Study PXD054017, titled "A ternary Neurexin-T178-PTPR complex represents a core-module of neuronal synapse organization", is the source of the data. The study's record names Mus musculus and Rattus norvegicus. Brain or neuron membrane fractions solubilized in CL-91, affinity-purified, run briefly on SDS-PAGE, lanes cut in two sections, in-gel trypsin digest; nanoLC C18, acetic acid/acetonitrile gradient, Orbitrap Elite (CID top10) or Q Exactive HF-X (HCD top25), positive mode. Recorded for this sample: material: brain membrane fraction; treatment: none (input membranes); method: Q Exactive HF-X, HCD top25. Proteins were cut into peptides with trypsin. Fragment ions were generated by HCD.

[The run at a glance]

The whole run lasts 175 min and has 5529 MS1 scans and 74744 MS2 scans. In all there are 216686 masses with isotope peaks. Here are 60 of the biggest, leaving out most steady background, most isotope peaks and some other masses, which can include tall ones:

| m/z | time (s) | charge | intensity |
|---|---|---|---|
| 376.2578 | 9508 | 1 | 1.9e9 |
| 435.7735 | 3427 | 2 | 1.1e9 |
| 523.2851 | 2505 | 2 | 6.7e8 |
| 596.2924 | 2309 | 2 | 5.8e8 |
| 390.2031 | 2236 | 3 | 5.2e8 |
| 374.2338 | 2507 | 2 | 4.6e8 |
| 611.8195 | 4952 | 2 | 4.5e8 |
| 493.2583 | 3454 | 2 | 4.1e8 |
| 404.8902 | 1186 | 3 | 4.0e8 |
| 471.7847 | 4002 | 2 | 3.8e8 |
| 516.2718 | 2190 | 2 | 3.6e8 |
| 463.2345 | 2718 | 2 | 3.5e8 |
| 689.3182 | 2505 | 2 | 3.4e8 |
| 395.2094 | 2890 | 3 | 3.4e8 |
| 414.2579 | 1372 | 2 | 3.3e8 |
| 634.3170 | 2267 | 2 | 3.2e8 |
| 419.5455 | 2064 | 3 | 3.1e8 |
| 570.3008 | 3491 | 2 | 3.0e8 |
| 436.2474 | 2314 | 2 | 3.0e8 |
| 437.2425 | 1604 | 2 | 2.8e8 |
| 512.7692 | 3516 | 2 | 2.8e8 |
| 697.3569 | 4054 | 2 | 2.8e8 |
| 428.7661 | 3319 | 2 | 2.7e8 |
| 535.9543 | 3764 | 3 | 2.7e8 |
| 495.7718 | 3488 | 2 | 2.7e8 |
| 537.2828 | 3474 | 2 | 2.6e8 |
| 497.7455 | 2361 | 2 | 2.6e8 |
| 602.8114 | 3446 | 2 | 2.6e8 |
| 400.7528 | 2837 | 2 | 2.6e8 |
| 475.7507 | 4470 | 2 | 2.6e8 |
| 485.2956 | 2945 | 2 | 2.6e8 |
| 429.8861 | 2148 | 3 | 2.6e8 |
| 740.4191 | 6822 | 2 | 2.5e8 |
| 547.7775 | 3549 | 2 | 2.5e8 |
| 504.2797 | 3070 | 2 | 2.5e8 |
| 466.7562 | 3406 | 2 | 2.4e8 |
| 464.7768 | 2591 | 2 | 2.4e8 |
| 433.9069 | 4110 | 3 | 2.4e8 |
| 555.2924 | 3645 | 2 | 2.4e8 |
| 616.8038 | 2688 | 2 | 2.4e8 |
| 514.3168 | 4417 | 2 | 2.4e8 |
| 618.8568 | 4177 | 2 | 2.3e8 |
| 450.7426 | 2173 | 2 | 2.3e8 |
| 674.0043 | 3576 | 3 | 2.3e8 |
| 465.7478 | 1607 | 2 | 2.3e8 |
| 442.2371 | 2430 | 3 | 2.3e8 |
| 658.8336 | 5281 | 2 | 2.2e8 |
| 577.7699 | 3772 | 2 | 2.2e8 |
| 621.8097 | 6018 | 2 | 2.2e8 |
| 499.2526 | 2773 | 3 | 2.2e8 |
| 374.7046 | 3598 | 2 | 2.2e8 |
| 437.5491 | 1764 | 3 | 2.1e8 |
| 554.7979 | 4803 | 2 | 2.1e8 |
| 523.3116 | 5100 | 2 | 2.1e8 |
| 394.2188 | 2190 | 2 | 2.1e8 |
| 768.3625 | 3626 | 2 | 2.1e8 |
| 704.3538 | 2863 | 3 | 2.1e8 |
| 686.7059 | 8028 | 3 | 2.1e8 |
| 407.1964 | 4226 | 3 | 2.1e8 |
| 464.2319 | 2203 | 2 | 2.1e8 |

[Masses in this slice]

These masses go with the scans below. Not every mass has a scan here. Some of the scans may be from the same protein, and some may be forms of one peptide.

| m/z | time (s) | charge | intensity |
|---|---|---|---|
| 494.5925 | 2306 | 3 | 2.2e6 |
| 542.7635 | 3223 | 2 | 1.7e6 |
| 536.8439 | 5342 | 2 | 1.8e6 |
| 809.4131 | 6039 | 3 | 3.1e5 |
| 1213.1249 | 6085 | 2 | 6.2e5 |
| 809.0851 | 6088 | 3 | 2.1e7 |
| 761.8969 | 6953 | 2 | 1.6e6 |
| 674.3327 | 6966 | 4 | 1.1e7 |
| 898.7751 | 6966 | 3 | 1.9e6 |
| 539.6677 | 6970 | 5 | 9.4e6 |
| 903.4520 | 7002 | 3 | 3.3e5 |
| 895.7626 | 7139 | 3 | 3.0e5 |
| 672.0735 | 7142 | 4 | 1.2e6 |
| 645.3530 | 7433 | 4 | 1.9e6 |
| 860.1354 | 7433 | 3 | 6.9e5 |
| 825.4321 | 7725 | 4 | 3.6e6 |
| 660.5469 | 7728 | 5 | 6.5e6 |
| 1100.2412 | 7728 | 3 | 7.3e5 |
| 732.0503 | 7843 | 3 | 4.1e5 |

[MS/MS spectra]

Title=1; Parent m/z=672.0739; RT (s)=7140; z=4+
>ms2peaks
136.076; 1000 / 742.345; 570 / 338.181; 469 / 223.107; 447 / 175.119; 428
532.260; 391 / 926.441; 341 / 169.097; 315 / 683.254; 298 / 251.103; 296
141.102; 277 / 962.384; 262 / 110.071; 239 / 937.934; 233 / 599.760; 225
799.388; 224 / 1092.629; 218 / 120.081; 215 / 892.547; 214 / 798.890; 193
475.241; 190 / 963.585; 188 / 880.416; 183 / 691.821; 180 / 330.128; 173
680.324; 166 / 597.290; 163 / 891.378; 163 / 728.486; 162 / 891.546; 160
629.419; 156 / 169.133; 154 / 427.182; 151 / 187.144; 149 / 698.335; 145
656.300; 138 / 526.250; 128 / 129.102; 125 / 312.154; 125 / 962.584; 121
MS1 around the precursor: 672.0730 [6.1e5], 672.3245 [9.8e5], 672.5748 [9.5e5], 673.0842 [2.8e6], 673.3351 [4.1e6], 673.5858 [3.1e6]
Best hit: APVDDVTLDYLTALHVAAHC[Trioxidation]GHYR
Conf.: good, 90%
Other candidates: none close
Annotation:
- 110.07: imm H
- 136.08: imm Y
- 141.10: a_2
- 169.10: b_2
- 175.12: y_1
- 312.15: internal PVD
- 330.13: internal VDD
- 338.18: y_2
- 427.18: internal PVDD
- 475.24: y_3
- 526.25: internal PVDDV
- 532.26: y_4
- 597.29: b_6
- 599.76: y_10²⁺
- 656.30: y_11²⁺
- 680.32: b_7-H2O
- 683.25: y_5
- 691.82: y_12²⁺
- 698.34: b_7
- 742.35: y_13²⁺
- 798.89: y_14²⁺
- 799.39: y_14²⁺ isotope
- 880.42: y_15²⁺
- 926.44: b_9
- 937.93: y_16²⁺
- 962.38: y_8

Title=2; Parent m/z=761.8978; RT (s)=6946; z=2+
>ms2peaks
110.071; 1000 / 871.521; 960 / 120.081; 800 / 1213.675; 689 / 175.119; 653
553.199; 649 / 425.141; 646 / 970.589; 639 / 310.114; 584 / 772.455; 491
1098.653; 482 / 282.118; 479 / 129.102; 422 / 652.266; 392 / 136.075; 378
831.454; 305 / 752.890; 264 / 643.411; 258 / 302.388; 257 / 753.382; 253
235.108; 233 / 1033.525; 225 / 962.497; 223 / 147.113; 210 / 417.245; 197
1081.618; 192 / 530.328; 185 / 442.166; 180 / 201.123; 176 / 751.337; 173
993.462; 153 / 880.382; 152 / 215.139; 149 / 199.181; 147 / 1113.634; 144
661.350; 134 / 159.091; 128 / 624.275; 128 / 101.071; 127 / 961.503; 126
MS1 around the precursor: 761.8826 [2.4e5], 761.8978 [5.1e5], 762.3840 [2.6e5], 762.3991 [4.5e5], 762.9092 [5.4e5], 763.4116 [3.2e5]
Best hit: [Formyl]-SGHDQVVELLLER
Conf.: fair, 80%
Other candidates: S[Formyl]GHDQVVELLLER - speculative, 10%
Annotation for the first candidate:
- 101.07: imm Q
- 110.07: imm H
- 175.12: y_1
- 282.12: a_3
- 310.11: b_3
- 417.25: y_3
- 425.14: b_4
- 530.33: y_4
- 553.20: b_5
- 624.28: a_6
- 643.41: y_5
- 652.27: b_6
- 751.34: b_7
- 752.89: p-H2O²⁺
- 753.38: p-NH3²⁺
- 772.46: y_6
- 871.52: y_7
- 880.38: b_8
- 970.59: y_8
- 993.46: b_9
- 1081.62: y_9-NH3
- 1098.65: y_9
- 1213.68: y_10

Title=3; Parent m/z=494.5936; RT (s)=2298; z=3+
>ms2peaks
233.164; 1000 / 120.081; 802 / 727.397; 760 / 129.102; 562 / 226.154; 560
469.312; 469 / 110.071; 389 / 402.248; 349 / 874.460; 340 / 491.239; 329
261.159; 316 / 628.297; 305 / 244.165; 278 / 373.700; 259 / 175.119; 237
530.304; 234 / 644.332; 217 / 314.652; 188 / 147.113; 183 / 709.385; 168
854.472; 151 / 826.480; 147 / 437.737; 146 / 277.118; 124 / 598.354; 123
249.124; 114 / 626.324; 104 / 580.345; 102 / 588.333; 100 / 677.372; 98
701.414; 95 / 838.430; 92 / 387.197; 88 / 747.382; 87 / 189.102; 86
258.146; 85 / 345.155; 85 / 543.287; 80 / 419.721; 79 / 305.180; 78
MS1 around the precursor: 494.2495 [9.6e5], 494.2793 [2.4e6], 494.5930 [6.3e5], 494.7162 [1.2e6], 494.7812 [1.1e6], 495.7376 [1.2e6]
Best hit: TRDGLTPLHC[Propionamide]AAR
Conf.: fair, 70%
Other candidates: none close
Annotation:
- 110.07: imm H
- 175.12: y_1
- 314.65: y_5²⁺
- 419.72: y_7²⁺
- 491.24: y_4
- 543.29: b_5
- 626.32: b_6-H2O
- 628.30: y_5
- 644.33: b_6
- 826.48: a_8
- 838.43: y_7
- 854.47: b_8

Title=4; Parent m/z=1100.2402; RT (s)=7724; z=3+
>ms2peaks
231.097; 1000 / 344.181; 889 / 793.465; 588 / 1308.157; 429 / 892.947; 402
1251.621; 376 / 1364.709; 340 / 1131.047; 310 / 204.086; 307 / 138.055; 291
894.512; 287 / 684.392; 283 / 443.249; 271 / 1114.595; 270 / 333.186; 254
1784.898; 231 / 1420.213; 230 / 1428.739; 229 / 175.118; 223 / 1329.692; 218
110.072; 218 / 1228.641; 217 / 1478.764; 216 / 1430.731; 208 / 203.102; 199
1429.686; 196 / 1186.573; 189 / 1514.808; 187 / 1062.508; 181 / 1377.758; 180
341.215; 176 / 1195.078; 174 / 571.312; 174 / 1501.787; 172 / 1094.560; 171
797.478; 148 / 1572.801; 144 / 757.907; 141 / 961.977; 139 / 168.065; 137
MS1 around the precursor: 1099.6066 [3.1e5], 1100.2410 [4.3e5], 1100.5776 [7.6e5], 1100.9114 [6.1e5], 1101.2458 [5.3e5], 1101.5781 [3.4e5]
Best hit: TEIVQLLLQHMAHPDAATTNGYTPLHISAR
Conf.: firm, 99%
Other candidates: none close
Annotation:
- 110.07: imm H
- 175.12: y_1
- 203.10: a_2
- 231.10: b_2
- 333.19: y_3
- 341.22: internal IVQ
- 344.18: b_3
- 443.25: b_4
- 571.31: b_5
- 684.39: b_6
- 757.91: b_13²⁺
- 793.47: y_7
- 797.48: b_7
- 892.95: y_17²⁺
- 894.51: y_8
- 1062.51: y_20²⁺
- 1094.56: p-NH3³⁺
- 1114.60: y_10
- 1131.05: y_21²⁺
- 1186.57: y_22-NH3²⁺
- 1195.08: y_22²⁺
- 1228.64: y_11
- 1251.62: y_23²⁺
- 1308.16: y_24²⁺
- 1329.69: y_12
- 1364.71: y_25²⁺
- 1377.76: b_12
- 1420.21: y_26-NH3²⁺
- 1428.74: y_26²⁺
- 1430.73: y_13
- 1501.79: y_14
- 1514.81: b_13
- 1572.80: y_15
- 1784.90: y_17

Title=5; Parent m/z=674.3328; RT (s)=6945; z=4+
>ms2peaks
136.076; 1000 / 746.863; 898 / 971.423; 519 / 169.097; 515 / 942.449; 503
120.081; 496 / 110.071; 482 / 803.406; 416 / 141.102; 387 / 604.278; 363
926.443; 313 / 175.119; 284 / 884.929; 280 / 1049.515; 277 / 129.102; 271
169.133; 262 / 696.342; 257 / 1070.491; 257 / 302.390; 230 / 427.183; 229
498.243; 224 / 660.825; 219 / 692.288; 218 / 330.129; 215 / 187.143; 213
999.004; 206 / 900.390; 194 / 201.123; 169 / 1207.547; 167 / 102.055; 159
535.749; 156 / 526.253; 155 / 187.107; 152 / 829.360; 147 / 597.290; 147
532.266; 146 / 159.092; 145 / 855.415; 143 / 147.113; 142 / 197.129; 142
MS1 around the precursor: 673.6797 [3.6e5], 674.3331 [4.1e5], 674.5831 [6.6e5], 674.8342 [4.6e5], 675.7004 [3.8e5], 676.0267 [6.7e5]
Against scan 1, this peptide measures about 9.04 Da heavier. The peaks in common include scan 1's b_2, b_6, b_9, y_1 and y_4. Moved by the same mass, divided by the ion's charge: that scan's y_5 to 692.29, y_8 to 971.42, y_10²⁺ to 604.28, y_11²⁺ to 660.83, y_12²⁺ to 696.34.
Best hit: APVDDVTLDYLTALHVAAHC[Carbamidomethyl]GHYR
Conf.: firm, 99%
Other candidates: none close
Annotation:
- 110.07: imm H
- 136.08: imm Y
- 141.10: a_2
- 169.10: b_2
- 169.13: internal PV-CO
- 175.12: y_1
- 197.13: internal PV
- 201.12: internal VT
- 330.13: internal VDD
- 427.18: internal PVDD
- 498.24: y_13³⁺
- 526.25: internal PVDDV
- 532.27: y_4
- 535.75: y_9²⁺
- 597.29: b_6
- 604.28: y_10²⁺
- 660.83: y_11²⁺
- 692.29: y_5
- 696.34: y_12²⁺
- 746.86: y_13²⁺
- 803.41: y_14²⁺
- 829.36: y_6
- 884.93: y_15²⁺
- 900.39: y_7
- 926.44: b_9
- 942.45: y_16²⁺
- 971.42: y_8
- 999.00: y_17²⁺
- 1049.52: y_18²⁺
- 1070.49: y_9
- 1207.55: y_10

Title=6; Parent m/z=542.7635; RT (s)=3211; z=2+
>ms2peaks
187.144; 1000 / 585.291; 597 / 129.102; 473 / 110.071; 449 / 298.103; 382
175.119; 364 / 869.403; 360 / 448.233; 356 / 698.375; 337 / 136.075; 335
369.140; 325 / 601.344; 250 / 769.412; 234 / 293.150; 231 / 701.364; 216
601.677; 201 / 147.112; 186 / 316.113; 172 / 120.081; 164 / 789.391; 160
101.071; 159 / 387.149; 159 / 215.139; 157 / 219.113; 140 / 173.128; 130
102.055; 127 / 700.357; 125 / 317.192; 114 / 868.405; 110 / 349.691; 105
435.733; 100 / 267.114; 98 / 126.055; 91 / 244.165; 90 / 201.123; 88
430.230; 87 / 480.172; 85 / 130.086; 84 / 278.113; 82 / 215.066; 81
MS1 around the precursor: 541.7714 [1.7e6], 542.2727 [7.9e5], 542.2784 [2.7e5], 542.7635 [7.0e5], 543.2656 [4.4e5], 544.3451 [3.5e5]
Best hit: [Formyl]-GETALHMAAR
Conf.: good, 85%
Other candidates: none close
Annotation:
- 102.06: imm E
- 110.07: imm H
- 175.12: y_1
- 215.07: b_2
- 293.15: y_5²⁺
- 298.10: b_3-H2O
- 316.11: b_3
- 317.19: y_3
- 349.69: y_6²⁺
- 369.14: b_4-H2O
- 387.15: b_4
- 435.73: y_8²⁺
- 448.23: y_4
- 585.29: y_5
- 698.38: y_6
- 769.41: y_7

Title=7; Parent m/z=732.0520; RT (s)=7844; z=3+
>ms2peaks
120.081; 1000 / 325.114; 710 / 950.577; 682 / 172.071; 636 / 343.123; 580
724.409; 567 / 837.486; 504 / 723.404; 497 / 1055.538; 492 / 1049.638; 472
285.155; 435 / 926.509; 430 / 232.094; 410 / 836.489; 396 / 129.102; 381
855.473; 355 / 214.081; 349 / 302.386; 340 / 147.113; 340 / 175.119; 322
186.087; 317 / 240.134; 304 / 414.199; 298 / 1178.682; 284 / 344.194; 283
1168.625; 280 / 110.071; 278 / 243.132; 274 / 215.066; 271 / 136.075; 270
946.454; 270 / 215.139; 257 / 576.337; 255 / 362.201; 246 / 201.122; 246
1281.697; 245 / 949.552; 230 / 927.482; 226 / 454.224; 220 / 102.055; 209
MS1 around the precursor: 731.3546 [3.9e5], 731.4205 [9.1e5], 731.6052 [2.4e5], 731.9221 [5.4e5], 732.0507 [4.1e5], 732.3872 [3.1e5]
Best hit: [Formyl]-EGQVDVASVLLEAGAAHSLATK
Conf.: speculative, 35%
Other candidates: none close
Annotation:
- 102.06: imm E
- 110.07: imm H
- 129.10: y_1-H2O
- 147.11: y_1
- 215.07: b_2
- 285.16: internal GQV
- 325.11: b_3-H2O
- 343.12: b_3
- 855.47: y_9
- 926.51: y_10
- 1055.54: y_11
- 1168.63: y_12
- 1281.70: y_13

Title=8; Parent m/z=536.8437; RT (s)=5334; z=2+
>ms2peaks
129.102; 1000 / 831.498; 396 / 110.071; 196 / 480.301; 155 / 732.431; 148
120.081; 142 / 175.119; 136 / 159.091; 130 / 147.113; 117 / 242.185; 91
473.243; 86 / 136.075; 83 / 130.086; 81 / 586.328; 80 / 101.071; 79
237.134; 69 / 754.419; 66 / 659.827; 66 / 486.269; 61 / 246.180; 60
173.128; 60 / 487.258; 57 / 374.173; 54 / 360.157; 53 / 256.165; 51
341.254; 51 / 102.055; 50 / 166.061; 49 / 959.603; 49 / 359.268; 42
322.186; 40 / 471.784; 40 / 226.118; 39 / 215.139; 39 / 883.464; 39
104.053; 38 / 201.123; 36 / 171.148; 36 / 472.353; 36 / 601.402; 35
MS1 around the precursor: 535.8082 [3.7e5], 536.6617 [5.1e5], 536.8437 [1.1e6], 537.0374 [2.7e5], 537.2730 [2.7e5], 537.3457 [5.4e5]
Best hit: IKVMELLVK
Conf.: firm, 99%
Other candidates: none close
Annotation:
- 102.06: imm E
- 104.05: imm M
- 129.10: y_1-H2O
- 130.09: y_1-NH3
- 147.11: y_1
- 242.19: b_2
- 246.18: y_2
- 341.25: b_3
- 359.27: y_3
- 360.16: internal VME
- 374.17: internal MEL
- 471.78: y_8-NH3²⁺
- 472.35: y_4
- 473.24: internal VMEL
- 480.30: y_8²⁺
- 487.26: internal MELL
- 732.43: y_6
- 831.50: y_7
- 959.60: y_8

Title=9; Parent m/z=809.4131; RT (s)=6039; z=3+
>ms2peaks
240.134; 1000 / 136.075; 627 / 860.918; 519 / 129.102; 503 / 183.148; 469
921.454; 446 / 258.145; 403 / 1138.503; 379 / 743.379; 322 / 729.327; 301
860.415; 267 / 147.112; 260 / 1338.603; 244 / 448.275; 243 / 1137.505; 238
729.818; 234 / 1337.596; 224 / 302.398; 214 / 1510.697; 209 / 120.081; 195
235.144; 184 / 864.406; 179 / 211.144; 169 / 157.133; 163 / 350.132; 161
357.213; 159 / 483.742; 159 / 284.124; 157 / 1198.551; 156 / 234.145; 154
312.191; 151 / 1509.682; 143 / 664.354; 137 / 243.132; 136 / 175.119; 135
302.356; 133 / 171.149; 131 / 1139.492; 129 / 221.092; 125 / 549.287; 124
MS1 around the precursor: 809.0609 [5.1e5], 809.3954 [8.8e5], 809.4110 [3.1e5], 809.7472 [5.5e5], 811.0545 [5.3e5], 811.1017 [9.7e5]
Best hit: KNQMQIASTLLNYGAETN[Deamidated]TVTK
Conf.: good, 85%
Other candidates: none close
Annotation:
- 129.10: y_1-H2O
- 136.08: imm Y
- 147.11: y_1
- 448.28: y_4
- 549.29: b_10-H2O²⁺
- 664.35: y_6
- 743.38: b_6
- 864.41: y_8
- 921.45: y_9
- 1198.55: y_11

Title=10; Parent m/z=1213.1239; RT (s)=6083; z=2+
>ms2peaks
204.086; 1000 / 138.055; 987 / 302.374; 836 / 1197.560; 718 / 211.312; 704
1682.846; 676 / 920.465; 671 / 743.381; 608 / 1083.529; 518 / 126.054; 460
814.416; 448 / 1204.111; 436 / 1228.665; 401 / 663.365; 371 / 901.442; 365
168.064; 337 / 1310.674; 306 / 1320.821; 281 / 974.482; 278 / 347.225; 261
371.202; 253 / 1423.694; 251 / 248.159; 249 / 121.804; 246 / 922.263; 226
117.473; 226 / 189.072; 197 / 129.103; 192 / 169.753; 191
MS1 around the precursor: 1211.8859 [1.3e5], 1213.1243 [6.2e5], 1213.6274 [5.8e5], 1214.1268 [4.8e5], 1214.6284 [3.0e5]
Relative to scan 9, the neutral mass is about 0.98 Da lighter. Shared peaks include that scan's b_6. Shifted by that mass: scan 9's y_6 to 663.37, y_9 to 920.47, y_11 to 1197.56.
Best hit: KNQMQIASTLLNYGAETNTVTK
Conf.: firm, 99%
Other candidates: none close
Annotation:
- 129.10: y_1-H2O
- 248.16: y_2
- 347.23: y_3
- 371.20: b_3
- 663.37: y_6
- 743.38: b_6
- 814.42: b_7
- 901.44: b_8
- 920.47: y_9
- 1083.53: y_10
- 1197.56: y_11
- 1204.11: p-H2O²⁺
- 1228.67: b_11
- 1310.67: y_12
- 1682.85: y_16

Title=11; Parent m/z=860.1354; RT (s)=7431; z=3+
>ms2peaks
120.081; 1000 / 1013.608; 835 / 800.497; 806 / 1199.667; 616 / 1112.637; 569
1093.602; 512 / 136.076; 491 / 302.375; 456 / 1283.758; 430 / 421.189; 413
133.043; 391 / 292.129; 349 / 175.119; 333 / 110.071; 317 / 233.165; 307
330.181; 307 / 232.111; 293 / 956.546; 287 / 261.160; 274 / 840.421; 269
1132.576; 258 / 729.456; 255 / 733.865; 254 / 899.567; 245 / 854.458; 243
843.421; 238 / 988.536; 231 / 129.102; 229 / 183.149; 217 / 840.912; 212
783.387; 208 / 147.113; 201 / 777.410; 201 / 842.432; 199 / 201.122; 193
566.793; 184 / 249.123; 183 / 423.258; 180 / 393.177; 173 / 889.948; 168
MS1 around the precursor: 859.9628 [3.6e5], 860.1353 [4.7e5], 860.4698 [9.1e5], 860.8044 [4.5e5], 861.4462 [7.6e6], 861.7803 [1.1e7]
Best hit: SGFTPLHIAAHYGNVNVATLLLNR
Conf.: good, 90%
Other candidates: none close
Annotation:
- 110.07: imm H
- 120.08: imm F
- 136.08: imm Y
- 175.12: y_1
- 249.12: internal FT
- 292.13: b_3
- 393.18: b_4
- 566.79: b_11²⁺
- 729.46: y_6
- 733.87: b_14²⁺
- 783.39: b_15²⁺
- 800.50: y_7
- 840.42: b_16²⁺
- 840.91: b_16²⁺ isotope
- 854.46: p-NH3³⁺
- 889.95: b_17²⁺
- 899.57: y_8
- 988.54: y_18²⁺
- 1013.61: y_9
- 1093.60: y_20²⁺
- 1112.64: y_10
- 1132.58: b_11
- 1283.76: y_12

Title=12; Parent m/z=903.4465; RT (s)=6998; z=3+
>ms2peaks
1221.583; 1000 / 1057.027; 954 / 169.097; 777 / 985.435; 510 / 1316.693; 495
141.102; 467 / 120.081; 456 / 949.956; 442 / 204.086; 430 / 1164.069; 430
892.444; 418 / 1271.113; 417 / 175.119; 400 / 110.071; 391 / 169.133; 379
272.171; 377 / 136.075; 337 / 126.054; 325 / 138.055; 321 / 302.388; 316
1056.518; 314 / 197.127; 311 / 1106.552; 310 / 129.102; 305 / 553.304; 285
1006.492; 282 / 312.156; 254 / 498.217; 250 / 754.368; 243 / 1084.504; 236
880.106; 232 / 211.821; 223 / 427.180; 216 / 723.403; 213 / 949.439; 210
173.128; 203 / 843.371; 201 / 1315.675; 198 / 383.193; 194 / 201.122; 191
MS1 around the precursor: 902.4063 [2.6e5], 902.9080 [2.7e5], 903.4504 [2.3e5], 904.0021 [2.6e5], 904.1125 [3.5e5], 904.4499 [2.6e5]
Best hit: APVDDVTLDYLTALHVAAHC[Propionamide]GHYR
Conf.: speculative, 35%
Other candidates: none close
Annotation:
- 110.07: imm H
- 136.08: imm Y
- 141.10: a_2
- 169.10: b_2
- 175.12: y_1
- 312.16: internal PVD
- 383.19: b_4
- 427.18: internal PVDD
- 498.22: b_5
- 843.37: y_6
- 949.44: y_16²⁺
- 949.96: y_16²⁺ isotope
- 985.44: y_8
- 1056.52: y_18²⁺
- 1084.50: y_9
- 1221.58: y_10

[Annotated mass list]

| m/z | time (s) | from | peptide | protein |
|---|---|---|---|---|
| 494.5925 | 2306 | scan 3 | TRDGLTPLHC[Propionamide]AAR (uncertain) | Ank2, if the peptide is right |
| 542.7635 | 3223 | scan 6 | [Formyl]-GETALHMAAR | Ank2 (or a close relative) |
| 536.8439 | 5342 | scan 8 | IKVMELLVK | Ank2 |
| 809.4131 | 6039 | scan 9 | KNQMQIASTLLNYGAETN[Deamidated]TVTK | Ank2 |
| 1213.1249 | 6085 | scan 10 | KNQMQIASTLLNYGAETNTVTK | Ank2 |
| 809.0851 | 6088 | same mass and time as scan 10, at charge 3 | KNQMQIASTLLNYGAETNTVTK | Ank2 |
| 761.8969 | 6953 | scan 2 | [Formyl]-SGHDQVVELLLER (site uncertain) | Ank2 |
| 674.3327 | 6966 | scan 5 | APVDDVTLDYLTALHVAAHC[Carbamidomethyl]GHYR | Ank2 |
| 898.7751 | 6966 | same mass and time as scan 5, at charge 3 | APVDDVTLDYLTALHVAAHC[Carbamidomethyl]GHYR | Ank2 |
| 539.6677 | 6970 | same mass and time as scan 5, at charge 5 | APVDDVTLDYLTALHVAAHC[Carbamidomethyl]GHYR | Ank2 |
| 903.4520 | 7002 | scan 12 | APVDDVTLDYLTALHVAAHC[Propionamide]GHYR (only a guess) | Ank2, if the peptide is right |
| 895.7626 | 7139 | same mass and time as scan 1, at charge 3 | APVDDVTLDYLTALHVAAHC[Trioxidation]GHYR | Ank2 |
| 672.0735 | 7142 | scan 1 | APVDDVTLDYLTALHVAAHC[Trioxidation]GHYR | Ank2 |
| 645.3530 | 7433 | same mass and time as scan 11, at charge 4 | SGFTPLHIAAHYGNVNVATLLLNR | Ank2 |
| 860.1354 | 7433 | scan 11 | SGFTPLHIAAHYGNVNVATLLLNR | Ank2 |
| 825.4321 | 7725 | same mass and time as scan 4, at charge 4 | TEIVQLLLQHMAHPDAATTNGYTPLHISAR | Ank2 |
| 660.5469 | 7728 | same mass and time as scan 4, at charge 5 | TEIVQLLLQHMAHPDAATTNGYTPLHISAR | Ank2 |
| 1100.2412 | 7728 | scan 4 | TEIVQLLLQHMAHPDAATTNGYTPLHISAR | Ank2 |
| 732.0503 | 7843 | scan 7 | [Formyl]-EGQVDVASVLLEAGAAHSLATK (only a guess) | Ank2, if the peptide is right |

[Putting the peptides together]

- Scans 1, 2, 4, 5, 6, 8, 9, 10 and 11: 7 peptides of Ankyrin-2 (Ank2, Q8C8R3). These scans cover residues 232-255, 309-321, 356-379, 411-419, 464-473, 510-539 and 639-660 of its 3898 residues. 1 of the peptides could also come from a close relative. Scans 3, 7 and 12 may belong here too.